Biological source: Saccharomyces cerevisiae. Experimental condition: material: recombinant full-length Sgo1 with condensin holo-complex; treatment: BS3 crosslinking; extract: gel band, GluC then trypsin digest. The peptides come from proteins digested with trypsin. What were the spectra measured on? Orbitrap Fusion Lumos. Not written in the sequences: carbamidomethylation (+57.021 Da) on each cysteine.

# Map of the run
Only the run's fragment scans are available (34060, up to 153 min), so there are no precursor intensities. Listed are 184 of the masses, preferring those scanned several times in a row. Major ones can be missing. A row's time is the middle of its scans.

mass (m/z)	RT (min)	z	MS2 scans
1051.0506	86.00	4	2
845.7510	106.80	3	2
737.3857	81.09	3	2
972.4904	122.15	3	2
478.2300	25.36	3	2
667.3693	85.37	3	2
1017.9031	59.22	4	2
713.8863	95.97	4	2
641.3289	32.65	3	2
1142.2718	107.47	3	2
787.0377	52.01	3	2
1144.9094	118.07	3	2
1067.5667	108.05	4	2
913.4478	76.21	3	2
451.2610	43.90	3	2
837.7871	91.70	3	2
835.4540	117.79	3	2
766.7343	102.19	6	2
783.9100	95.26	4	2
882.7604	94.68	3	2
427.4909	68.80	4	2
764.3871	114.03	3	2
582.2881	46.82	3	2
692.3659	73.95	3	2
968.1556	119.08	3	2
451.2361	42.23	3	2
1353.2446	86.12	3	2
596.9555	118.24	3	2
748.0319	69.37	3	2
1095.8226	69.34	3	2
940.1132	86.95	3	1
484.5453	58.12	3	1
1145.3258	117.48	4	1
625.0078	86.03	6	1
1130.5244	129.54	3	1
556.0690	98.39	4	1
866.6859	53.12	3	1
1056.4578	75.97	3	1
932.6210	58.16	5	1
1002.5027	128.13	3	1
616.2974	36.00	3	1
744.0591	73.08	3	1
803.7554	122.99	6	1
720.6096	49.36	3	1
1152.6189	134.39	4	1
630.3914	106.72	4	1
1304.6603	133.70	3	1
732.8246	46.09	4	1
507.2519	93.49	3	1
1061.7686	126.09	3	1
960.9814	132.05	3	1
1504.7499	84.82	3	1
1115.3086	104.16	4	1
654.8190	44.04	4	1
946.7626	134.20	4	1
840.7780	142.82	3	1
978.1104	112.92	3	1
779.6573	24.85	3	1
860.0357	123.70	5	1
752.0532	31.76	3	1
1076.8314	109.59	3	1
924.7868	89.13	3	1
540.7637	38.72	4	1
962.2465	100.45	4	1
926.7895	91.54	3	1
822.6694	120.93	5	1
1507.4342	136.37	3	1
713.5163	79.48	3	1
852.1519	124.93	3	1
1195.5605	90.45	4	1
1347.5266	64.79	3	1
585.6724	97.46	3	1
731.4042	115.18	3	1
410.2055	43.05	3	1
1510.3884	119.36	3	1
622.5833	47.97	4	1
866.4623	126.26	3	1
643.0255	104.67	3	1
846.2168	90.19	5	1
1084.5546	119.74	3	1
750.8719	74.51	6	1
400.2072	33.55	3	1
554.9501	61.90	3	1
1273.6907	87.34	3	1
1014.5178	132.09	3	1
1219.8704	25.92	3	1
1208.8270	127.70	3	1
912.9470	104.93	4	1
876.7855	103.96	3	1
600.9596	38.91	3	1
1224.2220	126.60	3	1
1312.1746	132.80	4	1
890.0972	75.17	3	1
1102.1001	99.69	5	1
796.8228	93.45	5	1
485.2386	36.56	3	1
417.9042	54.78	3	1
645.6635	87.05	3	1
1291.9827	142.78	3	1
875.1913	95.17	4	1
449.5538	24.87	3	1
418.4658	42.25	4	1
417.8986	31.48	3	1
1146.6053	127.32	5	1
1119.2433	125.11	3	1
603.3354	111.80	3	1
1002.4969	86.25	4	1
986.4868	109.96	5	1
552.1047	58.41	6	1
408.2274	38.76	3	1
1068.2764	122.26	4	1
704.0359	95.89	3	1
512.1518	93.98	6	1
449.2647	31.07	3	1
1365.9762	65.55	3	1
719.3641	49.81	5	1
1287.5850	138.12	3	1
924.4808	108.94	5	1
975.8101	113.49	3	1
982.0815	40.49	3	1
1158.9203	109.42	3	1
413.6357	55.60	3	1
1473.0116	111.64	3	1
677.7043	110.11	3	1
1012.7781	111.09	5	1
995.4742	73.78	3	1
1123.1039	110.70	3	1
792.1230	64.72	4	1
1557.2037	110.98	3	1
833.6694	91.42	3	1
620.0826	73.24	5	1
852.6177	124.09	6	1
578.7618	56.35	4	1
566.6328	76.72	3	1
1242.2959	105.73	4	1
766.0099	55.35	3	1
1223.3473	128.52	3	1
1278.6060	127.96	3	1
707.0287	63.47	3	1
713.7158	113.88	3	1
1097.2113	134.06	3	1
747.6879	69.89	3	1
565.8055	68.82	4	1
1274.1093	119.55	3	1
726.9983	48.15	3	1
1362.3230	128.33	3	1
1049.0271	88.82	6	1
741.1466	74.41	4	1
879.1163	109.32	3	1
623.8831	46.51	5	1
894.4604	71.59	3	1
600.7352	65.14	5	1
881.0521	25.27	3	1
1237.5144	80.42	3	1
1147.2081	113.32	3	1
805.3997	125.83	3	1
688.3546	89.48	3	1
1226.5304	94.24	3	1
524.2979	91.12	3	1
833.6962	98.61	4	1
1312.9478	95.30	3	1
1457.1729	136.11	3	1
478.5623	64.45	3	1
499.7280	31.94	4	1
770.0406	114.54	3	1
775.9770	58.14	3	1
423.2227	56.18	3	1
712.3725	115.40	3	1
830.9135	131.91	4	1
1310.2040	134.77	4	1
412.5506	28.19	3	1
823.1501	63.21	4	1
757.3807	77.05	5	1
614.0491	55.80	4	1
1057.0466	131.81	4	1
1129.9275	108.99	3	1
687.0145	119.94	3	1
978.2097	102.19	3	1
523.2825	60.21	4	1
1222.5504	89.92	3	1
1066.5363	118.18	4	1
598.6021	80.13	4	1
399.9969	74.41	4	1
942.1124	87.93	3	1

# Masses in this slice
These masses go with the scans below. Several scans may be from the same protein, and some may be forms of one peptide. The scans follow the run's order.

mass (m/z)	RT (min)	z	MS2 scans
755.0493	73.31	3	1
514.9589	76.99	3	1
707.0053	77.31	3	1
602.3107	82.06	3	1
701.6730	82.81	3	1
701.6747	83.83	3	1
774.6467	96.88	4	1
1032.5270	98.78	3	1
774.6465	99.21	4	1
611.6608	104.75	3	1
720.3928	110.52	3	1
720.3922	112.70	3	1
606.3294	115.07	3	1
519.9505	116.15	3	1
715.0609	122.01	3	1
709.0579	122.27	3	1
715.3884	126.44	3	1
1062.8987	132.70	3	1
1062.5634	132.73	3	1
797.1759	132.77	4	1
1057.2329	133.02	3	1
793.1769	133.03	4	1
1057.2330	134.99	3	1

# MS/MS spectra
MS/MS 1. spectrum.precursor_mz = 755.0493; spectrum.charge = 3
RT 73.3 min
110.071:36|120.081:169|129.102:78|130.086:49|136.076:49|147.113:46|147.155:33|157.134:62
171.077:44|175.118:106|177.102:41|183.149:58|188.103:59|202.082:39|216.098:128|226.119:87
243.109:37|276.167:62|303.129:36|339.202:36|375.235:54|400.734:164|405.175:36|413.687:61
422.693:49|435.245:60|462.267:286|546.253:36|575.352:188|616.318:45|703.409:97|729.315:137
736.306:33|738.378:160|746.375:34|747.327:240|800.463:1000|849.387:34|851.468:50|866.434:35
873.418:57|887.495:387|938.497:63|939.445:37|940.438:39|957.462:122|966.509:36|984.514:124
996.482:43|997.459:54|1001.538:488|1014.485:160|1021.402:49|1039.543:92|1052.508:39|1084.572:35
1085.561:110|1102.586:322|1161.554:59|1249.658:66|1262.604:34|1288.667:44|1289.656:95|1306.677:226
What each peak is:
- y7, 800.463
- y9, 1001.538
- y8, 887.495
- y10, 1102.586
- y4, 462.267
- b7, 747.327
- y12, 1306.677
- y5, 575.352
- F immonium, 120.081
- y7^2, 400.734
- b10, 1014.485
- b7-H2O, 729.315
- b2, 216.098
- y9-NH3, 984.514
- b9, 957.462
- y10-NH3, 1085.561
- y1, 175.118
- y6, 703.409
- y12-NH3, 1289.656
- int. PQ, 226.119
- y11, 1249.658
- y2, 276.167
- b8-H2O^2, 413.687
- y8-H2O^2, 435.245
- b11, 1161.554
- a2, 188.103
- y3, 375.235
- b10-NH3, 997.459
- b8^2, 422.693
- y12-H2O, 1288.667
- b10-H2O, 996.482
- int. SN, 202.082
- b9-NH3, 940.438
- b9-H2O, 939.445
- b5, 546.253
- int. PQI, 339.202
- a3, 303.129
- y10-H2O, 1084.572
- b12, 1262.604
Call: NTDKSNSPIGFTNSPQISVTR 99%

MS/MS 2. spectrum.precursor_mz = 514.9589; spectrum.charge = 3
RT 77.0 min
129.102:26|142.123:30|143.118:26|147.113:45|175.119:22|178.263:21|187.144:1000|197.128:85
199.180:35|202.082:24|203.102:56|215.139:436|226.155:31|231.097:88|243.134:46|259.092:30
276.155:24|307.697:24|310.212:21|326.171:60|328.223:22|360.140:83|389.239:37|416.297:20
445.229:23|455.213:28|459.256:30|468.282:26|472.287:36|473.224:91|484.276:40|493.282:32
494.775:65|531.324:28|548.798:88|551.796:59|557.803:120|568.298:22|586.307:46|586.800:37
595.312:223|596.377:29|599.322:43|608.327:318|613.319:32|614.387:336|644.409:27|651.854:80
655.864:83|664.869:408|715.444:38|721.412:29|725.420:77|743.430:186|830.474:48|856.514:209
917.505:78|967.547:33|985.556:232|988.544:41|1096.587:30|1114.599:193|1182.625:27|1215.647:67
What each peak is:
- a2, 187.144
- b2, 215.139
- y11^2, 664.869
- y5, 614.387
- y10^2, 608.327
- y8, 985.556
- y7, 856.514
- y9, 1114.599
- y6, 743.430
- y9^2, 557.803
- int. LTEE, 473.224
- int. TE, 231.097
- y9-H2O^2, 548.798
- b2-H2O, 197.128
- int. TEE, 360.140
- y11-H2O^2, 655.864
- y6-H2O, 725.420
- y10, 1215.647
- int. TE-CO, 203.102
- int. EI, 243.134
- y1, 147.113
- y10-H2O^2, 599.322
- y8-H2O^2, 484.276
- y3, 389.239
- y8-H2O, 967.547
- y8^2, 493.282
- int. PK, 226.155
- y9-H2O, 1096.587
- int. EE, 259.092
- y12^2, 721.412
- y5-H2O, 596.377
- y1-H2O, 129.102
- int. IEPK, 468.282
- y5^2, 307.697
- y2, 276.155
- b3, 328.223
- b3-H2O, 310.212
Call: TLLTEEIEPKLEK 99%

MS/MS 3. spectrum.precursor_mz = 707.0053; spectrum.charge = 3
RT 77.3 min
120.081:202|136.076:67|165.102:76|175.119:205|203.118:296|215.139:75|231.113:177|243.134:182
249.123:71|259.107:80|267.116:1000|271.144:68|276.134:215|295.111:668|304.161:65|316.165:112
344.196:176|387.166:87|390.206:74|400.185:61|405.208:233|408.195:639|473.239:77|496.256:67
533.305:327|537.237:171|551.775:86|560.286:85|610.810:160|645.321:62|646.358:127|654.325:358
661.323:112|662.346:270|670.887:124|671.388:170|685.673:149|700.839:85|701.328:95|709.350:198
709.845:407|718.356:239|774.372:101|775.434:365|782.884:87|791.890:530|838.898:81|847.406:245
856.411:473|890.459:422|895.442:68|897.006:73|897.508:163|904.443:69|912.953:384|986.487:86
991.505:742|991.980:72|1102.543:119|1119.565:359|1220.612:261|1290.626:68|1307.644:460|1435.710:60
What each peak is:
- a2, 267.116
- y8, 991.505
- b2, 295.111
- b3, 408.195
- y13^2, 791.890
- y14^2, 856.411
- y11, 1307.644
- y7, 890.459
- y12-NH3^2, 709.845
- y15^2, 912.953
- y6, 775.434
- y9, 1119.565
- y11^2, 654.325
- y4, 533.305
- y5, 662.346
- y10, 1220.612
- y14-H2O^2, 847.406
- y12^2, 718.356
- y3, 405.208
- int. FQ, 276.134
- y1, 175.119
- F immonium, 120.081
- y12-H2O^2, 709.350
- int. LE, 243.134
- b2-CH4SO, 231.113
- b3-CH4SO, 344.196
- b4, 537.237
- y10^2, 610.810
- prec-CH4SO^3, 685.673
- y9-NH3, 1102.543
- prec-NH3^3, 701.328
- y13-H2O^2, 782.884
- y16^2, 986.487
- y9-NH3^2, 551.775
- y9^2, 560.286
- b4-CH4SO, 473.239
- int. LE-CO, 215.139
- y15-NH3^2, 904.443
- y11-NH3, 1290.626
- y8^2, 496.256
- y2, 304.161
- y5-NH3, 645.321
- y12, 1435.710
Call: M[Oxidation]FLEFQSTQTDLEKTER 99%

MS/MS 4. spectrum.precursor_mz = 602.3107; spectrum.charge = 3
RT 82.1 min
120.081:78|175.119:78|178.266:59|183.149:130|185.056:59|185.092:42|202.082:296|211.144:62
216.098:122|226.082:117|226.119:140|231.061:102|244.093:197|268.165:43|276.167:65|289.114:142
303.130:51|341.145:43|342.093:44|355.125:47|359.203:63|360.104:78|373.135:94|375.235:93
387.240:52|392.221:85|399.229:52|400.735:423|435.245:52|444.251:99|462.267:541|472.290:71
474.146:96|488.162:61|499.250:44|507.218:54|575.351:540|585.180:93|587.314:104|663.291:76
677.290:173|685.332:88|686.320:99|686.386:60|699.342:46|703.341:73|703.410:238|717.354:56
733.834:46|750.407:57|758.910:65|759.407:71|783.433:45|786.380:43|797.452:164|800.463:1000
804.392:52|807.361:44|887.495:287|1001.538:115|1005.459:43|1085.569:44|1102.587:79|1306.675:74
Against scan 1, the neutral mass is about 458.22 Da lighter. The peaks in common include that scan's y5, y6, y7, y7^2, y8, y9, y10 and y12. Shifted by that mass: that scan's b7 to 289.114 (b3 here), b9 to 499.250 (b5 here), b11 to 703.341 (b7 here), b12 to 804.392 (b8 here).
What each peak is:
- y7, 800.463
- y4, 462.267
- y5, 575.351
- y7^2, 400.735
- b2, 202.082
- y8, 887.495
- y6, 703.410
- b3, 289.114
- int. PQ, 226.119
- int. PI-CO, 183.149
- int. TN, 216.098
- y9, 1001.538
- b7-NH3, 686.320
- y8^2, 444.251
- y3, 375.235
- b7-H2O, 685.332
- y7-NH3^2, 392.221
- y10, 1102.587
- F immonium, 120.081
- y1, 175.119
- y12, 1306.675
- b7, 703.341
- y14^2 iso1, 759.407
- y2, 276.167
- y14^2, 758.910
- int. PI, 211.144
- y6-NH3, 686.386
- b2-NH3, 185.056
- y8-H2O^2, 435.245
- b8, 804.392
- int. TNS, 303.130
- y7-NH3, 783.433
- y10-NH3, 1085.569
- b5, 499.250
- int. PIG, 268.165
- b10, 1005.459
- b8-H2O, 786.380
- int. SP, 185.092
Call: SNSPIGFTNSPQISVTR 99%

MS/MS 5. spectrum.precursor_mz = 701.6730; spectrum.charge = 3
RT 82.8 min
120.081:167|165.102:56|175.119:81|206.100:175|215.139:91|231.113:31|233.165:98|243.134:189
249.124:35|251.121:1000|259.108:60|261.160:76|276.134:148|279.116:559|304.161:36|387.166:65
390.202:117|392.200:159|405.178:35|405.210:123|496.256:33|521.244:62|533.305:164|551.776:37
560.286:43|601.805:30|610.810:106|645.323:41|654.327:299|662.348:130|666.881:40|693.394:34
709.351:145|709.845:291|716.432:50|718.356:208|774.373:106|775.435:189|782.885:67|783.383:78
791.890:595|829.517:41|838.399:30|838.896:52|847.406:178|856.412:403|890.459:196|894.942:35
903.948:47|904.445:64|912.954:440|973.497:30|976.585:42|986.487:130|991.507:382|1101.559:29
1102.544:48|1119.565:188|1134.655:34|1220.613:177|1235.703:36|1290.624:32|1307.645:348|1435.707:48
Compared with scan 3, this peptide measures about 16.00 Da lighter. The peaks in common include that scan's y11, y11^2, y12, y12^2, y13^2, y14^2, y15^2 and y16^2. Shifted by that mass: scan 3's b2 to 279.116, b3 to 392.200, b4 to 521.244.
What each peak is:
- a2, 251.121
- y13^2, 791.890
- b2, 279.116
- y15^2, 912.954
- y14^2, 856.412
- y8, 991.507
- y11, 1307.645
- y11^2, 654.327
- y12-NH3^2, 709.845
- y12^2, 718.356
- y7, 890.459
- y6, 775.435
- int. LE, 243.134
- y9, 1119.565
- y14-H2O^2, 847.406
- y10, 1220.613
- F immonium, 120.081
- y4, 533.305
- b3, 392.200
- int. FQ, 276.134
- y12-H2O^2, 709.351
- y16^2, 986.487
- y5, 662.348
- y3, 405.210
- int. FLE, 390.202
- y10^2, 610.810
- int. FL-CO, 233.165
- int. LE-CO, 215.139
- y1, 175.119
- y13-NH3^2, 783.383
- int. FL, 261.160
- y13-H2O^2, 782.885
- int. EFQ-H2O, 387.166
- y15-NH3^2, 904.445
- b4, 521.244
- y9-NH3, 1102.544
- y12, 1435.707
- y15-H2O^2, 903.948
- y9^2, 560.286
- y5-NH3, 645.323
- y9-NH3^2, 551.776
- y2, 304.161
- int. EFQ, 405.178
- y8^2, 496.256
- y11-NH3, 1290.624
- y10-H2O^2, 601.805
- y8-H2O, 973.497
- y9-H2O, 1101.559
Call: MFLEFQSTQTDLEKTER 99%

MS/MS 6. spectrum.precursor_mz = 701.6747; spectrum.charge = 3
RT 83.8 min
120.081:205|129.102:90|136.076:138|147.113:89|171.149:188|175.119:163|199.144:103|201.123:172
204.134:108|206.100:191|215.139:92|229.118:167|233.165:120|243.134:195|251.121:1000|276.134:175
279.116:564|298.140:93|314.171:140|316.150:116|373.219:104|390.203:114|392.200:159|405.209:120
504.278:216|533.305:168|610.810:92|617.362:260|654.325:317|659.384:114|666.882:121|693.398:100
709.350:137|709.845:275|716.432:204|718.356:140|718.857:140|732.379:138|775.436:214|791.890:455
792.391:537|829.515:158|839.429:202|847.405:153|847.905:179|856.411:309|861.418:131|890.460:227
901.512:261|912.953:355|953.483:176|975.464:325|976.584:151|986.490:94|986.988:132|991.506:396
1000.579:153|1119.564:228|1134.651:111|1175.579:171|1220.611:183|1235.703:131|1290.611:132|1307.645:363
The same precursor as scan 5. The peaks in common include scan 5's y10^2, y11, y11^2, y12^2, y13^2, y14^2, y15^2 and y16^2.
What each peak is:
- a2, 251.121
- b2, 279.116
- y13^2 iso1, 792.391
- y13^2, 791.890
- y8, 991.506
- y11, 1307.645
- y15^2, 912.953
- y11^2, 654.325
- y14^2, 856.411
- y12-NH3^2, 709.845
- y9, 1119.564
- y7, 890.460
- y6, 775.436
- F immonium, 120.081
- int. LE, 243.134
- y10, 1220.611
- y14-NH3^2, 847.905
- int. FQ, 276.134
- int. DL-CO, 201.123
- y4, 533.305
- int. DL, 229.118
- y1, 175.119
- b3, 392.200
- y14-H2O^2, 847.405
- y12^2 iso1, 718.857
- y12^2, 718.356
- y12-H2O^2, 709.350
- y16^2 iso1, 986.988
- y11-NH3, 1290.611
- y3, 405.209
- int. FLE, 390.203
- y16^2, 986.490
- y10^2, 610.810
- int. LE-CO, 215.139
Call: MFLEFQSTQTDLEKTER 99%

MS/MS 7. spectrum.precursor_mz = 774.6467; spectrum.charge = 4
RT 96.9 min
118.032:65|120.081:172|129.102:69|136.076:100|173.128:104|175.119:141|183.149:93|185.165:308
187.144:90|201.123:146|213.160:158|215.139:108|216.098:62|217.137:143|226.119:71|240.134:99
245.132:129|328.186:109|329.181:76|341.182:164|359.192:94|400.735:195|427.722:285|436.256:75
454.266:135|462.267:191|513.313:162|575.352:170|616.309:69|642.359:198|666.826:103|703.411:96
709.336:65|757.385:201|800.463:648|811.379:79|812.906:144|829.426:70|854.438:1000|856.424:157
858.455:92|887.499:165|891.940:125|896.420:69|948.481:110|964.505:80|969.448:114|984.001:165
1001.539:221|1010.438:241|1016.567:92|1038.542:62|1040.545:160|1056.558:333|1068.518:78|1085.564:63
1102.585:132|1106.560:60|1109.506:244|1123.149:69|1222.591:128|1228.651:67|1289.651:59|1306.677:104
Relative to scan 1, this peptide measures about 832.43 Da heavier. Recurring here: that scan's y5, y6, y7, y7^2, y8, y9, y10 and y12.
What each peak is:
- y7, 800.463
- y9, 1001.539
- y7^2, 400.735
- y4, 462.267
- F immonium, 120.081
- y5, 575.352
- y8, 887.499
- b4-H2O, 341.182
- y1, 175.119
- b5-H2O, 454.266
- y10, 1102.585
- y12, 1306.677
- b3-H2O, 240.134
- y6, 703.411
- b4, 359.192
- int. QIS, 329.181
- y10-NH3, 1085.564
- y12-NH3, 1289.651
Call: ASVTIVFDNTDKSNSPIGFTNSPQISVTR 90%

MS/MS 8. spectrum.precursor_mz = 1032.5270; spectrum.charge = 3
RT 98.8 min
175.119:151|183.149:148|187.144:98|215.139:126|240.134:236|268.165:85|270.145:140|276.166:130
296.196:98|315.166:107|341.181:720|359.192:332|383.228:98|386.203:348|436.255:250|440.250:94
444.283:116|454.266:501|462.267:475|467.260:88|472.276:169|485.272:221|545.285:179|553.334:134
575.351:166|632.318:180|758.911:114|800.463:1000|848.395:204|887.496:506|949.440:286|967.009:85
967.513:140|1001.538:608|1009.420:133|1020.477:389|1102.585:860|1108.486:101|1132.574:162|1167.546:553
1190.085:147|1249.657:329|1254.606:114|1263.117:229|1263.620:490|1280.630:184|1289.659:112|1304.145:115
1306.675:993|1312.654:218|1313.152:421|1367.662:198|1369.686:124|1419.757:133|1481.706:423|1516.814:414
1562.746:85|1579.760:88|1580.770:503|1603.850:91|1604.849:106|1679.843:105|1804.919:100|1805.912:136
The same neutral mass as scan 7, at another charge, but 2 min later. Shared peaks include scan 7's y1, y4, y5, y7, y8, y9, y10 and y12.
What each peak is:
- y7, 800.463
- y12, 1306.675
- y10, 1102.585
- b4-H2O, 341.181
- y9, 1001.538
- y8, 887.496
- b5-H2O, 454.266
- y23^2 iso1, 1263.620
- y4, 462.267
- y24^2 iso1, 1313.152
- y14, 1516.814
- b4, 359.192
- y11, 1249.657
- b3-H2O, 240.134
- y23^2, 1263.117
- y24^2, 1312.654
- b5, 472.276
- y5, 575.351
- y1, 175.119
- y18^2 iso1, 967.513
- y17 iso1, 1805.912
- b6-H2O, 553.334
- y13, 1419.757
- y2, 276.166
- int. TI, 215.139
- a5, 444.283
- y24-NH3^2, 1304.145
- y14^2, 758.911
- y23-NH3^2, 1254.606
- y12-NH3, 1289.659
- y15 iso1, 1604.849
- y17, 1804.919
- int. TI-CO, 187.144
- y15, 1603.850
- b15, 1579.760
- b15-NH3, 1562.746
- y18^2, 967.009
- int. PIG, 268.165
Call: ASVTIVFDNTDKSNSPIGFTNSPQISVTR 99%

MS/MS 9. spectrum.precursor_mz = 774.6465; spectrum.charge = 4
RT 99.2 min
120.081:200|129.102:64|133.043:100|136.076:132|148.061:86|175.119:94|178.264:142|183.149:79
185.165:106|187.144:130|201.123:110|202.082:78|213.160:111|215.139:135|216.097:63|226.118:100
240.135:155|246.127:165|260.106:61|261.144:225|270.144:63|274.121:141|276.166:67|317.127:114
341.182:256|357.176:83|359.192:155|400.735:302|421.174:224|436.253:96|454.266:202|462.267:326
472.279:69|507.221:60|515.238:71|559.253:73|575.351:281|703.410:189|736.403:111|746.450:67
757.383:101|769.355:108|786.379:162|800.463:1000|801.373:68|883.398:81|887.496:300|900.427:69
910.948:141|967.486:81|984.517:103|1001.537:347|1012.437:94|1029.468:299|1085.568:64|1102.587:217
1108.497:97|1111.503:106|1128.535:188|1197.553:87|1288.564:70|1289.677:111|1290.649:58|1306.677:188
The same precursor as scan 7, but 2 min later. Shared peaks include that scan's y5, y6, y7, y7^2, y8, y9, y10 and y12.
What each peak is:
- y7, 800.463
- y9, 1001.537
- y4, 462.267
- y7^2, 400.735
- y8, 887.496
- y5, 575.351
- b4-H2O, 341.182
- y10, 1102.587
- b5-H2O, 454.266
- F immonium, 120.081
- y6, 703.410
- y12, 1306.677
- b3-H2O, 240.135
- b4, 359.192
- int. TI, 215.139
- int. TI-CO, 187.144
- int. IV, 213.160
- int. VT, 201.123
- int. IV-CO, 185.165
- y9-NH3, 984.517
- int. PQ, 226.118
- y1, 175.119
- int. SN, 202.082
- b5, 472.279
- y2, 276.166
- y10-NH3, 1085.568
- int. NT, 216.097
Call: ASVTIVFDNTDKSNSPIGFTNSPQISVTR 90%

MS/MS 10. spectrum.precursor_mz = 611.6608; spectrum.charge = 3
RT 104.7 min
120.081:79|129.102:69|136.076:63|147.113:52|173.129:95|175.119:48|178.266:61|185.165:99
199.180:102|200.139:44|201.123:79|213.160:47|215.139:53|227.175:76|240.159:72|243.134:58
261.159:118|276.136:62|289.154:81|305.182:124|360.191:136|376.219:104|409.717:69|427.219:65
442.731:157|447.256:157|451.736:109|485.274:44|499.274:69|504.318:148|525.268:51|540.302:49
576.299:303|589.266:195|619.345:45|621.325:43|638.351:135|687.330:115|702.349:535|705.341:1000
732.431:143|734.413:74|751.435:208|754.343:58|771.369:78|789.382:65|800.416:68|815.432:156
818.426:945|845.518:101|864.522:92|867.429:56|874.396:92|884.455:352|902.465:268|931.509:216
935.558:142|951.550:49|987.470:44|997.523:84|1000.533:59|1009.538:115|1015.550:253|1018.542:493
What each peak is:
- y7, 705.341
- y8, 818.426
- b6, 702.349
- y10, 1018.542
- b8-H2O, 884.455
- y6, 576.299
- b8, 902.465
- b9, 1015.550
- y9, 931.509
- b7-CH4SO, 751.435
- b5, 589.266
- b8-H2O^2, 442.731
- y5, 447.256
- b7, 815.432
- b6-CH4SO, 638.351
- y3, 305.182
- y7-H2O, 687.330
- b8^2, 451.736
- y4, 376.219
- int. IL-CO, 199.180
- int. LS-CO, 173.129
- int. LS, 201.123
- int. IL, 227.175
- b9-H2O^2, 499.274
- y8^2, 409.717
- y1-H2O, 129.102
- y8-H2O, 800.416
- int. PSEI, 427.219
- b2, 276.136
- y10-H2O, 1000.533
- int. EI, 243.134
- int. EI-CO, 215.139
- y1, 147.113
- b5-CH4SO, 525.268
- int. PSEIL, 540.302
- b9-CH4SO, 951.550
Call: M[Oxidation]KPSEILSLIEEAAGTK 99%

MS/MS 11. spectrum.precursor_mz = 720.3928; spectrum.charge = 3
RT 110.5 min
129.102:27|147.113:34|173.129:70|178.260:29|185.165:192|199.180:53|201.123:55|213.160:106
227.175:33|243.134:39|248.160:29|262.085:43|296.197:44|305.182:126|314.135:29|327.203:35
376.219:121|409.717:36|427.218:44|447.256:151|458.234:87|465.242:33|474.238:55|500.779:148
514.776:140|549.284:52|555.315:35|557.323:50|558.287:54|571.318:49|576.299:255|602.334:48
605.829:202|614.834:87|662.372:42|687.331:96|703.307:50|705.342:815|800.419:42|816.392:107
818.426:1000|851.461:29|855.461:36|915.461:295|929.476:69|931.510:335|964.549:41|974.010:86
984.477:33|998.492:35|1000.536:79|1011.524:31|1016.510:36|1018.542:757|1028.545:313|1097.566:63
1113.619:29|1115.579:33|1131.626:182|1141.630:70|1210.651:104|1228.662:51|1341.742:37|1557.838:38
Against scan 10, the neutral mass is about 326.20 Da heavier. The peaks in common include scan 10's y4, y5, y6, y7, y8, y8^2, y9 and y10. Moved by the same mass: that scan's b2 to 602.334 (b5 here), b5 to 915.461 (b8 here), b6 to 1028.545 (b9 here), b7 to 1141.630 (b10 here), b8 to 1228.662 (b11 here).
What each peak is:
- y8, 818.426
- y7, 705.342
- y10, 1018.542
- y9, 931.510
- b9, 1028.545
- b8, 915.461
- y6, 576.299
- b11-H2O^2, 605.829
- a2, 185.165
- y11, 1131.626
- y5, 447.256
- b9^2, 514.776
- y3, 305.182
- y4, 376.219
- b2, 213.160
- b11-H2O, 1210.651
- y7-H2O, 687.331
- b8^2, 458.234
- b11^2, 614.834
- y18^2, 974.010
- y10-H2O, 1000.536
- int. LS-CO, 173.129
- b10, 1141.630
- b4, 474.238
- int. LS, 201.123
- y6-H2O, 558.287
- int. IL-CO, 199.180
- b11, 1228.662
- b10^2, 571.318
- b5, 602.334
- int. PSEI, 427.218
- int. NM[Oxidation], 262.085
- y8-H2O, 800.419
- b12-H2O^2, 662.372
- b9-CH4SO, 964.549
- int. EI, 243.134
- y15, 1557.838
- b12, 1341.742
- y8^2, 409.717
- b3, 327.203
- y1, 147.113
- int. IL, 227.175
- b9-NH3, 1011.524
- y11-H2O, 1113.619
- b8-CH4SO, 851.461
- int. PSE, 314.135
- y2, 248.160
- y1-H2O, 129.102
Call: VLNM[Oxidation]KPSEILSLIEEAAGTK 99%

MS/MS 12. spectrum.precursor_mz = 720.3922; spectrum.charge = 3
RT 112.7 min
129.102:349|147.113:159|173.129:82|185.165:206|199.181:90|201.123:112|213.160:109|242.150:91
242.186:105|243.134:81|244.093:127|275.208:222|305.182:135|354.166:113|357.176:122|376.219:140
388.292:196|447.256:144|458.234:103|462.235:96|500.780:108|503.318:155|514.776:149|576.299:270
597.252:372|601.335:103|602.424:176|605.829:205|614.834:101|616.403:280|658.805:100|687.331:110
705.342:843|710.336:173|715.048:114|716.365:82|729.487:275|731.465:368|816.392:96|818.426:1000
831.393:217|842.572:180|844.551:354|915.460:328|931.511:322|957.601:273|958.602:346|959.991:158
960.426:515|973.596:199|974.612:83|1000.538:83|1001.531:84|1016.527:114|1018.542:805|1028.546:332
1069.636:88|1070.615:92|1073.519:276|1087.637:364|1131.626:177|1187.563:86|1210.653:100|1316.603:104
The same precursor as scan 11, but 2 min later. Recurring here: scan 11's y4, y5, y6, y7, y8, y9, y10 and y11.
What each peak is:
- y8, 818.426
- y7, 705.342
- y10, 1018.542
- y1-H2O, 129.102
- b9, 1028.546
- b8, 915.460
- y9, 931.511
- y6, 576.299
- a2, 185.165
- b11-H2O^2, 605.829
- y11, 1131.626
- y1, 147.113
- b9^2, 514.776
- y5, 447.256
- y4, 376.219
- y3, 305.182
- int. LS, 201.123
- y7-H2O, 687.331
- b2, 213.160
- b8^2, 458.234
- b11^2, 614.834
- b11-H2O, 1210.653
- y10-H2O, 1000.538
- int. LS-CO, 173.129
- int. EI, 243.134
Call: VLNM[Oxidation]KPSEILSLIEEAAGTK 99%

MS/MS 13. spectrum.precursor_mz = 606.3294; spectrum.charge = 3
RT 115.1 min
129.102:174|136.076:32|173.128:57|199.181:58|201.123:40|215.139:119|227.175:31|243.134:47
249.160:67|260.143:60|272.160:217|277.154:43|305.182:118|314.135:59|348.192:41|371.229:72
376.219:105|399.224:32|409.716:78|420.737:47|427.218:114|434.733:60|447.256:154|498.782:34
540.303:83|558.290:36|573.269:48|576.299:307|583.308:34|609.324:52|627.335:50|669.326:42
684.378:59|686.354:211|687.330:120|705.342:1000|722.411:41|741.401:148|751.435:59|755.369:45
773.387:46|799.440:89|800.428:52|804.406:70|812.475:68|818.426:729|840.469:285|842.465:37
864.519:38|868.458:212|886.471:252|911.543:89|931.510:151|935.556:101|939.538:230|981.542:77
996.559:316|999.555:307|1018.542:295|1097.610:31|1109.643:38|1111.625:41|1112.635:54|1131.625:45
Relative to scan 10, this peptide measures about 15.99 Da lighter. Shared peaks include scan 10's y4, y5, y6, y7, y8, y8^2, y9 and y10. Shifted by that mass: scan 10's b2 to 260.143, b5 to 573.269, b6 to 686.354, b7 to 799.440, b8 to 886.471.
What each peak is:
- y7, 705.342
- y8, 818.426
- y6, 576.299
- b9, 999.555
- y10, 1018.542
- b8, 886.471
- b8-H2O, 868.458
- b6, 686.354
- y1-H2O, 129.102
- y5, 447.256
- y9, 931.510
- y7-H2O, 687.330
- int. EI-CO, 215.139
- y3, 305.182
- int. PSEI, 427.218
- y4, 376.219
- b7, 799.440
- int. PSEIL, 540.303
- y8^2, 409.716
- b9-H2O, 981.542
- b8-H2O^2, 434.733
- b2, 260.143
- int. PSE, 314.135
- int. IL-CO, 199.181
- int. LS-CO, 173.128
- b10, 1112.635
- int. PSEILS, 627.335
- b5, 573.269
- int. EI, 243.134
- y11, 1131.625
- b6-NH3, 669.326
- int. LS, 201.123
- y6-H2O, 558.290
- int. IL, 227.175
Call: MKPSEILSLIEEAAGTK 99%

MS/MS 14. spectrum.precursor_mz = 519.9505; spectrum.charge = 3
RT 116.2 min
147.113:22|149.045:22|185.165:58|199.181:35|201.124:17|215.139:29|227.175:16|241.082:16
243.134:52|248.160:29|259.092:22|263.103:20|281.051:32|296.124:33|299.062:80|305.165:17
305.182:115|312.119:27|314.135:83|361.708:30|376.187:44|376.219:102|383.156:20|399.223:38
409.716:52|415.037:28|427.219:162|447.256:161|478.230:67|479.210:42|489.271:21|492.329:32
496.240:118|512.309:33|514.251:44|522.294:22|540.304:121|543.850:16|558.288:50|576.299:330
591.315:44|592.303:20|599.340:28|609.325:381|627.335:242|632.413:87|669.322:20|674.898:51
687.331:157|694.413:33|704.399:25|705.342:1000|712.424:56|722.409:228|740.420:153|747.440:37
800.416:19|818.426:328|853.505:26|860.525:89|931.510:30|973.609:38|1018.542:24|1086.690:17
Compared with scan 13, this peptide measures about 259.14 Da lighter. Shared peaks include that scan's y4, y5, y6, y7, y8, y8^2, y9 and y10. Shifted by that mass: that scan's b5 to 314.135 (b3 here), b6 to 427.219 (b4 here), b7 to 540.304 (b5 here), b8 to 627.335 (b6 here), b9 to 740.420 (b7 here).
What each peak is:
- y7, 705.342
- b6-H2O, 609.325
- y6, 576.299
- y8, 818.426
- b6, 627.335
- b7-H2O, 722.409
- b4, 427.219
- y5, 447.256
- y7-H2O, 687.331
- b7, 740.420
- b5, 540.304
- y3, 305.182
- y4, 376.219
- b3, 314.135
- a7, 712.424
- y8^2, 409.716
- int. EI, 243.134
- y6-H2O, 558.288
- a4, 399.223
- int. IL-CO, 199.181
- b3-H2O, 296.124
- a5, 512.309
- y9, 931.510
- y2, 248.160
- int. EI-CO, 215.139
- a6, 599.340
- b8, 853.505
- y10, 1018.542
- y1, 147.113
- int. EE, 259.092
- b5-H2O, 522.294
- y8-H2O, 800.416
- int. LS, 201.124
- int. EE-H2O, 241.082
- int. IL, 227.175
Call: PSEILSLIEEAAGTK 99%

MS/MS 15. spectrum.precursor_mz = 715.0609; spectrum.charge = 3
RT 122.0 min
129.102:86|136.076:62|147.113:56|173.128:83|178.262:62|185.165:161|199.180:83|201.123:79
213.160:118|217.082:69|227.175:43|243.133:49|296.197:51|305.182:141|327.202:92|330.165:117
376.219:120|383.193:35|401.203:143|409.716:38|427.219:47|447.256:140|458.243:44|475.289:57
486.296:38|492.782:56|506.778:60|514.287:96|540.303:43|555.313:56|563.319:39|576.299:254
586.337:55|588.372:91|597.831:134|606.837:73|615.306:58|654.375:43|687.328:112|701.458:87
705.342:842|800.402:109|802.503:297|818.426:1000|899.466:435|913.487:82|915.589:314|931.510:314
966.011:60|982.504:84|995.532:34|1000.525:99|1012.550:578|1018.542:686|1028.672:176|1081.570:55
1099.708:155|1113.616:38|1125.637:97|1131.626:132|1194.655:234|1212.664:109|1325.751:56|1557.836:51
Relative to scan 12, the neutral mass is about 15.99 Da lighter. Shared peaks include scan 12's y4, y5, y6, y7, y8, y9, y10 and y11. Shifted by that mass, divided by the ion's charge: scan 12's b8 to 899.466, b9 to 1012.550, b9^2 to 506.778, b11^2 to 606.837.
What each peak is:
- y8, 818.426
- y7, 705.342
- y10, 1018.542
- b9, 1012.550
- b8, 899.466
- y9, 931.510
- y6, 576.299
- b11-H2O, 1194.655
- a2, 185.165
- y8-NH3^2, 401.203
- y3, 305.182
- y5, 447.256
- b11-H2O^2, 597.831
- y11, 1131.626
- y4, 376.219
- b2, 213.160
- int. SEI, 330.165
- y7-H2O, 687.328
- b11, 1212.664
- y10-H2O, 1000.525
- b10, 1125.637
- b3, 327.202
- y1-H2O, 129.102
- int. LS-CO, 173.128
- int. IL-CO, 199.180
- int. LS, 201.123
- b11^2, 606.837
- int. SE, 217.082
- y18^2, 966.011
- b9^2, 506.778
- b12, 1325.751
- y1, 147.113
- b5, 586.337
- y15, 1557.836
- int. EI, 243.133
- int. PSEI, 427.219
- b4, 458.243
- int. IL, 227.175
- int. PSEIL, 540.303
- b12-H2O^2, 654.375
- b10^2, 563.319
- y11-H2O, 1113.616
- y8^2, 409.716
- b9-NH3, 995.532
Call: VLNMKPSEILSLIEEAAGTK 99%

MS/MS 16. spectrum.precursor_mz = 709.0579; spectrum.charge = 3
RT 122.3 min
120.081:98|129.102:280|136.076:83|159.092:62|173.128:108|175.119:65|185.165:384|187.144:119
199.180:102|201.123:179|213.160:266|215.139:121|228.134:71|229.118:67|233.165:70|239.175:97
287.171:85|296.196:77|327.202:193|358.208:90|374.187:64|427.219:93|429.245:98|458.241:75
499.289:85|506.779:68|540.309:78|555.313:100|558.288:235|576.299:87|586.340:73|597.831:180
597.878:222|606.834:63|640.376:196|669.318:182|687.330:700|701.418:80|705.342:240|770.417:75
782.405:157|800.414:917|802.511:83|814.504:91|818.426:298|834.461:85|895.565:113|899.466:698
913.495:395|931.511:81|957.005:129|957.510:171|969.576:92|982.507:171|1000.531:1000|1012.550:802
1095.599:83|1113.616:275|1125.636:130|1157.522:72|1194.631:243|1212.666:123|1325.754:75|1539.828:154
What each peak is: nothing assigned
Call: no peptide assigned

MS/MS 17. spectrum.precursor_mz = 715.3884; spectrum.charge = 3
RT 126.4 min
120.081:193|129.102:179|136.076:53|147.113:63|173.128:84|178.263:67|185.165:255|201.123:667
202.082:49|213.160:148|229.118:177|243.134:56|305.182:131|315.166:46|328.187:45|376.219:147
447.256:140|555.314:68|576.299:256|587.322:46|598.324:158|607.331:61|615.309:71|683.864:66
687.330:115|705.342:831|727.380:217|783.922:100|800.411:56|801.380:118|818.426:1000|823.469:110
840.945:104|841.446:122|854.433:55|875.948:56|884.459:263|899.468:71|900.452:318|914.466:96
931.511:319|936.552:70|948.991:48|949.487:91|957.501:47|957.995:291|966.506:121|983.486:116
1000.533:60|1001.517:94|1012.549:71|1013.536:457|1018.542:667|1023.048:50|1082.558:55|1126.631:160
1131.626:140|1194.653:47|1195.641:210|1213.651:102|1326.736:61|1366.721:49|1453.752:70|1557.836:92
Against scan 15, the neutral mass is about 0.98 Da heavier. Shared peaks include scan 15's y5, y6, y7, y8, y9, y10, y11 and y15. Moved by the same mass: scan 15's b3 to 328.187, b5 to 587.322, b8 to 900.452, b9 to 1013.536, b11 to 1213.651.
What each peak is:
- y8, 818.426
- y7, 705.342
- int. LS, 201.123
- y10, 1018.542
- b9, 1013.536
- y9, 931.511
- b8, 900.452
- y18-NH3^2, 957.995
- y6, 576.299
- a2, 185.165
- b11-H2O, 1195.641
- y1-H2O, 129.102
- int. LN[Deamidated], 229.118
- b11-H2O^2, 598.324
- b2, 213.160
- y4, 376.219
- y5, 447.256
- y11, 1131.626
- y3, 305.182
- b15-NH3^2 iso1, 841.446
- y18^2, 966.506
- y7-H2O, 687.330
- b15-NH3^2, 840.945
- b11, 1213.651
- y10-NH3, 1001.517
- y15, 1557.836
- int. LS-CO, 173.128
- y1, 147.113
- b12, 1326.736
- b11^2, 607.331
- y10-H2O, 1000.533
- y8-H2O, 800.411
- int. EI, 243.134
- y19^2, 1023.048
- y18-H2O^2, 957.501
- b5, 587.322
- b3, 328.187
Call: VLN[Deamidated]MKPSEILSLIEEAAGTK 99%

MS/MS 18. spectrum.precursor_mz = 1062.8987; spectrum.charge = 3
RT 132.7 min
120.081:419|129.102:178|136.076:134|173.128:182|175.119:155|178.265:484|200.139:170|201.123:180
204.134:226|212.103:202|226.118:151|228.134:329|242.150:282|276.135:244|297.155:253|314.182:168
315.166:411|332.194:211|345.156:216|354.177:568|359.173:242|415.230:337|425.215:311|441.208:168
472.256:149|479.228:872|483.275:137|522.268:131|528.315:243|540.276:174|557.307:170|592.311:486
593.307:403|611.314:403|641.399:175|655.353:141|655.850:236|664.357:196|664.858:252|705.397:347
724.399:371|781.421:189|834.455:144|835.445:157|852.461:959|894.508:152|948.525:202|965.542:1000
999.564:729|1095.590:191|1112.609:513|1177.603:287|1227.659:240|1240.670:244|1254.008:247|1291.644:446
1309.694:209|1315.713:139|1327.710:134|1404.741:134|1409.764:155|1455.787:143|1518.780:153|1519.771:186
What each peak is:
- b9, 965.542
- b8, 852.461
- y4, 479.228
- y9-CH4SO, 999.564
- int. PQQ, 354.177
- b10, 1112.609
- y5, 592.311
- y11, 1291.644
- F immonium, 120.081
- y3-NH3, 315.166
- b6, 611.314
- b6-H2O, 593.307
- b7, 724.399
- y6, 705.397
- y4-CH4SO, 415.230
- int. VQ, 228.134
- b4, 425.215
- y10, 1177.603
- int. LQ, 242.150
- b3, 297.155
- int. FQ, 276.135
- b11, 1240.670
- y5-CH4SO, 528.315
- int. PNF, 359.173
- y2, 204.134
- y3, 332.194
- b12-H2O, 1309.694
- int. NP, 212.103
- b9-NH3, 948.525
- b10-NH3, 1095.590
- y13 iso1, 1519.771
- y1-H2O, 129.102
- y6-CH4SO, 641.399
- int. PQQSV, 540.276
- int. VQ-CO, 200.139
- y3-H2O, 314.182
- int. PQQS, 441.208
- y13, 1518.780
- int. PQ, 226.118
- int. PNFL, 472.256
- b8-H2O, 834.455
- y12, 1404.741
- b12, 1327.710
Call: APQQSVLQLFQSVQLNINNPNFLIM[Oxidation]QGK isolated at M+1 98%

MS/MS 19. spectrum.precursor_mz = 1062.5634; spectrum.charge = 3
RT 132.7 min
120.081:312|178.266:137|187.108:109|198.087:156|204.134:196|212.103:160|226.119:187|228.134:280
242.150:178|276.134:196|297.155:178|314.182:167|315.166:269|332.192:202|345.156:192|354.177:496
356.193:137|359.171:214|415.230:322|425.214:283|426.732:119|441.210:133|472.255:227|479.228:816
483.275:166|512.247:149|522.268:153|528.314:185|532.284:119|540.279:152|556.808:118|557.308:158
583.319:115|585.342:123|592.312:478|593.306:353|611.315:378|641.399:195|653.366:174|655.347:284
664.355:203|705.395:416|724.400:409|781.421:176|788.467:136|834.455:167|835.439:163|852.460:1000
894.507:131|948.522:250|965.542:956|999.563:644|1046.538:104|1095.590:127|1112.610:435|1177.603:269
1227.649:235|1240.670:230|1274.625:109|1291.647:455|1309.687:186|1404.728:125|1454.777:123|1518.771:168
What each peak is:
- b8, 852.460
- b9, 965.542
- y4, 479.228
- y9-CH4SO, 999.563
- int. PQQ, 354.177
- y5, 592.312
- y11, 1291.647
- b10, 1112.610
- y6, 705.395
- b7, 724.400
- b6, 611.315
- b6-H2O, 593.306
- y4-CH4SO, 415.230
- F immonium, 120.081
- b4, 425.214
- int. VQ, 228.134
- y3-NH3, 315.166
- y10, 1177.603
- b9-NH3, 948.522
- y11-CH4SO, 1227.649
- b11, 1240.670
- int. PNFL, 472.255
- int. PNF, 359.171
- y3, 332.192
- y2, 204.134
- int. FQ, 276.134
- y6-CH4SO, 641.399
- int. PQ, 226.119
- b12-H2O, 1309.687
- y5-CH4SO, 528.314
- int. LQ, 242.150
- b3, 297.155
- int. PQQSVL, 653.366
- y13, 1518.771
- y3-H2O, 314.182
- b8-H2O, 834.455
- b8-NH3, 835.439
- int. NP, 212.103
- int. PQQSV, 540.279
- b5, 512.247
- int. QLN, 356.193
- y7-CH4SO, 788.467
- int. PQQS, 441.210
- b10-NH3, 1095.590
- y12, 1404.728
- int. PNFLI, 585.342
- y13-CH4SO, 1454.777
- y9^2, 532.284
- y7^2, 426.732
- a6, 583.319
- y11-NH3, 1274.625
- y2-NH3, 187.108
- y9-NH3, 1046.538
Call: APQQSVLQLFQSVQLNINNPNFLIM[Oxidation]QGK 99%

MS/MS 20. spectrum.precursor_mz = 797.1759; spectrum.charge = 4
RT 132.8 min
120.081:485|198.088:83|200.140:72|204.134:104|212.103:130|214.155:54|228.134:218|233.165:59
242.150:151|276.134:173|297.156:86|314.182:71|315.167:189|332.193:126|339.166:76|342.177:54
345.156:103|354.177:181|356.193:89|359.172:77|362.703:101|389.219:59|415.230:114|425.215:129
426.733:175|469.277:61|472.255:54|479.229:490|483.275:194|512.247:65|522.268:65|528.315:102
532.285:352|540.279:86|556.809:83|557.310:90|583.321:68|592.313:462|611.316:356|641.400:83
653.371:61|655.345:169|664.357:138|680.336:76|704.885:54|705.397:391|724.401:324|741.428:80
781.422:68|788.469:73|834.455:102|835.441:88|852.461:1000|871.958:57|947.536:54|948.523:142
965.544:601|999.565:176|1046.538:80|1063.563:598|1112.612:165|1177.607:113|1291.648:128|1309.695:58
Same neutral mass as scan 19, in a different charge state and at about the same time. Recurring here: scan 19's y3, y4, y5, y6, y7^2, y9^2, y10 and y11.
What each peak is:
- b8, 852.461
- b9, 965.544
- y9, 1063.563
- y4, 479.229
- F immonium, 120.081
- y5, 592.313
- y6, 705.397
- b6, 611.316
- y9^2, 532.285
- b7, 724.401
- int. VQ, 228.134
- y3-NH3, 315.167
- int. PQQ, 354.177
- y9-CH4SO, 999.565
- y7^2, 426.733
- int. FQ, 276.134
- b10, 1112.612
- int. LQ, 242.150
- b9-NH3, 948.523
- int. NP, 212.103
- b4, 425.215
- y11, 1291.648
- y3, 332.193
- y4-CH4SO, 415.230
- y10, 1177.607
- y2, 204.134
- b8-H2O, 834.455
- y5-CH4SO, 528.315
- int. QLN, 356.193
- b3, 297.156
- int. PQQSV, 540.279
- y6-CH4SO, 641.400
- y9-NH3, 1046.538
- int. PNF, 359.172
- y7-CH4SO, 788.469
- int. VQ-CO, 200.140
- y3-H2O, 314.182
- a6, 583.321
- b5, 512.247
- int. QLNI, 469.277
- int. QLF, 389.219
- b12-H2O, 1309.695
- y15-NH3^2, 871.958
- b9-H2O, 947.536
- int. PNFL, 472.255
- int. LQ-CO, 214.155
- int. NIN, 342.177
Call: APQQSVLQLFQSVQLNINNPNFLIM[Oxidation]QGK 99%

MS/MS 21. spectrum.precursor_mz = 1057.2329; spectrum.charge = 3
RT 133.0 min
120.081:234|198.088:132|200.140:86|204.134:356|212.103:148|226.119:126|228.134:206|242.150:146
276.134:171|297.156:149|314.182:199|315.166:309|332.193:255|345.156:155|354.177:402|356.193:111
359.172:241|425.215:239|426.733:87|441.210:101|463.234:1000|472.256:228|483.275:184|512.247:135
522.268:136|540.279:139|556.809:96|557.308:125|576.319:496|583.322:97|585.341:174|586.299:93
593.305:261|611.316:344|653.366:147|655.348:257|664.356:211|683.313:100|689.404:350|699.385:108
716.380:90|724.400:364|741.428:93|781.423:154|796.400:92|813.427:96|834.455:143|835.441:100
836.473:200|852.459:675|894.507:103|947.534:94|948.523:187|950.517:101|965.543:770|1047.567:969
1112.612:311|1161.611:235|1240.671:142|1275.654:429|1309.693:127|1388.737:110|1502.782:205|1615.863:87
Compared with scan 19, this peptide measures about 15.99 Da lighter. The peaks in common include that scan's b6, b7, b8, b9, b10, b11, y2 and y3. Moved by the same mass: that scan's y4 to 463.234, y5 to 576.319, y6 to 689.404, y10 to 1161.611, y11 to 1275.654.
What each peak is:
- y4, 463.234
- y9, 1047.567
- b9, 965.543
- b8, 852.459
- y5, 576.319
- y11, 1275.654
- int. PQQ, 354.177
- b7, 724.400
- y2, 204.134
- y6, 689.404
- b6, 611.316
- b10, 1112.612
- y3-NH3, 315.166
- b6-H2O, 593.305
- y3, 332.193
- int. PNF, 359.172
- b4, 425.215
- y10, 1161.611
- F immonium, 120.081
- int. PNFL, 472.256
- int. VQ, 228.134
- y13, 1502.782
- y7, 836.473
- y3-H2O, 314.182
- b9-NH3, 948.523
- int. PNFLI, 585.341
- int. FQ, 276.134
- b3, 297.156
- int. NP, 212.103
- int. PQQSVL, 653.366
- int. LQ, 242.150
- b8-H2O, 834.455
- b11, 1240.671
- int. PQQSV, 540.279
- b5, 512.247
- b12-H2O, 1309.693
- int. PQ, 226.119
- int. QLN, 356.193
- y12, 1388.737
- y8, 950.517
- int. PQQS, 441.210
- a6, 583.322
- b9-H2O, 947.534
- int. PNFLIM, 716.380
- y14, 1615.863
- int. VQ-CO, 200.140
Call: APQQSVLQLFQSVQLNINNPNFLIMQGK 98%

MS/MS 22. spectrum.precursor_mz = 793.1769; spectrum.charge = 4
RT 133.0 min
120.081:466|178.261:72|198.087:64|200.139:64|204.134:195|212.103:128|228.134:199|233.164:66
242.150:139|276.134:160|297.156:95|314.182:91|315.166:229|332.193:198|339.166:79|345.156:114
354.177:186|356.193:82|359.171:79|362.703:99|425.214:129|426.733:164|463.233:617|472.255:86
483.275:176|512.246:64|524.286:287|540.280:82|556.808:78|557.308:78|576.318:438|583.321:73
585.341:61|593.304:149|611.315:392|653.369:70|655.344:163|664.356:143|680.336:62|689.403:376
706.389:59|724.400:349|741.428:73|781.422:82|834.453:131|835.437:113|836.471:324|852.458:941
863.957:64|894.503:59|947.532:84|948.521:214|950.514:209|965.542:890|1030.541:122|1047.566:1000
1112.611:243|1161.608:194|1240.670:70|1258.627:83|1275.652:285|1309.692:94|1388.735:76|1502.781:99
The same neutral mass as scan 21, at another charge and at about the same time. The peaks in common include that scan's y6, y7, y8, y9, y10, y11, y12 and y13.
What each peak is:
- y9, 1047.566
- b8, 852.458
- b9, 965.542
- y4, 463.233
- F immonium, 120.081
- y5, 576.318
- b6, 611.315
- y6, 689.403
- b7, 724.400
- y7, 836.471
- y9^2, 524.286
- y11, 1275.652
- b10, 1112.611
- y3-NH3, 315.166
- b9-NH3, 948.521
- y8, 950.514
- int. VQ, 228.134
- y3, 332.193
- y2, 204.134
- y10, 1161.608
- int. PQQ, 354.177
- int. FQ, 276.134
- b6-H2O, 593.304
- int. LQ, 242.150
- b8-H2O, 834.453
- b4, 425.214
- int. NP, 212.103
- y9-NH3, 1030.541
- b8-NH3, 835.437
- y13, 1502.781
- b3, 297.156
- b12-H2O, 1309.692
- y3-H2O, 314.182
- int. PNFL, 472.255
- b9-H2O, 947.532
- y11-NH3, 1258.627
- int. QLN, 356.193
- int. PQQSV, 540.280
- int. PNF, 359.171
- y12, 1388.735
- a6, 583.321
- b11, 1240.670
- y15-NH3^2, 863.957
- int. VQ-CO, 200.139
- b5, 512.246
- int. PNFLI, 585.341
- b7-H2O, 706.389
Call: APQQSVLQLFQSVQLNINNPNFLIMQGK 95%

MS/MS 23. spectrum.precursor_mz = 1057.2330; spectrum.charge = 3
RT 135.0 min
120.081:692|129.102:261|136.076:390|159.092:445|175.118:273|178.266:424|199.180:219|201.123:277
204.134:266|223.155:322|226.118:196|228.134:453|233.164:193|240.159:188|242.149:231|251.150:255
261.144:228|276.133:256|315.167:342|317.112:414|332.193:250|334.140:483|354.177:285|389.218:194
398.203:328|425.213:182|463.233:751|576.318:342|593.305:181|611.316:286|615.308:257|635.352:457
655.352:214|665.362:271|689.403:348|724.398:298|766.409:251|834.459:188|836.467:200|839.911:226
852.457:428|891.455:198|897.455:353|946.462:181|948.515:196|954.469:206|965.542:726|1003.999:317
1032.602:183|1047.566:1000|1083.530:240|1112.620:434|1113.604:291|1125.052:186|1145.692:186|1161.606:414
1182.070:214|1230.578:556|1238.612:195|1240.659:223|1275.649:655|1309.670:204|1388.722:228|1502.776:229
The same precursor as scan 21, but 2 min later. The peaks in common include that scan's y5, y6, y7, y9, y10, y11, y12 and y13.
What each peak is:
- y9, 1047.566
- y4, 463.233
- b9, 965.542
- F immonium, 120.081
- y11, 1275.649
- int. VQ, 228.134
- b10, 1112.620
- b8, 852.457
- y10, 1161.606
- y6, 689.403
- y5, 576.318
- y3-NH3, 315.167
- b7, 724.398
- b6, 611.316
- int. PQQ, 354.177
- y2, 204.134
- y1-H2O, 129.102
- int. FQ, 276.133
- y3, 332.193
- int. LQ, 242.149
- y13, 1502.776
- y12, 1388.722
- b11, 1240.659
- y7, 836.467
- int. PQ, 226.118
- b9-NH3, 948.515
- int. QLF, 389.218
- b4, 425.213
- b6-H2O, 593.305
Call: APQQSVLQLFQSVQLNINNPNFLIMQGK 99%

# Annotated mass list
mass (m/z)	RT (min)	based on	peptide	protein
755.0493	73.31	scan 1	NTDKSNSPIGFTNSPQISVTR	SMC2
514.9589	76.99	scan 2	TLLTEEIEPKLEK	SMC2
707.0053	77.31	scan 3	M[Oxidation]FLEFQSTQTDLEKTER	SMC2
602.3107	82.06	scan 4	SNSPIGFTNSPQISVTR	SMC2
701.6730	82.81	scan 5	MFLEFQSTQTDLEKTER	SMC2
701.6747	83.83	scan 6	MFLEFQSTQTDLEKTER	SMC2
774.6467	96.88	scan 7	ASVTIVFDNTDKSNSPIGFTNSPQISVTR	SMC2
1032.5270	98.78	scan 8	ASVTIVFDNTDKSNSPIGFTNSPQISVTR	SMC2
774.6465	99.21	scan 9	ASVTIVFDNTDKSNSPIGFTNSPQISVTR	SMC2
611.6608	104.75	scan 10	M[Oxidation]KPSEILSLIEEAAGTK	SMC2
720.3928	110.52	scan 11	VLNM[Oxidation]KPSEILSLIEEAAGTK	SMC2
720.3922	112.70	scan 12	VLNM[Oxidation]KPSEILSLIEEAAGTK	SMC2
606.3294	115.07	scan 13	MKPSEILSLIEEAAGTK	SMC2
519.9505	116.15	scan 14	PSEILSLIEEAAGTK	SMC2
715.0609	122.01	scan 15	VLNMKPSEILSLIEEAAGTK	SMC2
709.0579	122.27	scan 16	unknown	-
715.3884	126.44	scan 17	VLN[Deamidated]MKPSEILSLIEEAAGTK	SMC2
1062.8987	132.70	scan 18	APQQSVLQLFQSVQLNINNPNFLIM[Oxidation]QGK isolated at M+1	SMC2
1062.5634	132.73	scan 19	APQQSVLQLFQSVQLNINNPNFLIM[Oxidation]QGK	SMC2
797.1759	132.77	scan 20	APQQSVLQLFQSVQLNINNPNFLIM[Oxidation]QGK	SMC2
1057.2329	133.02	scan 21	APQQSVLQLFQSVQLNINNPNFLIMQGK	SMC2
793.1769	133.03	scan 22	APQQSVLQLFQSVQLNINNPNFLIMQGK	SMC2
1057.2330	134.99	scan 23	APQQSVLQLFQSVQLNINNPNFLIMQGK	SMC2

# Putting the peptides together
- Scans 1, 2, 3, 4, 5, 6, 7, 8, 9, 10, 11, 12, 13, 14, 15, 17, 18, 19, 20, 21, 22 and 23: 9 peptides of Structural maintenance of chromosomes protein 2 (SMC2, P38989). These scans cover residues 77-105, 122-149, 153-172, 197-209 and 216-232 of its 1170 residues.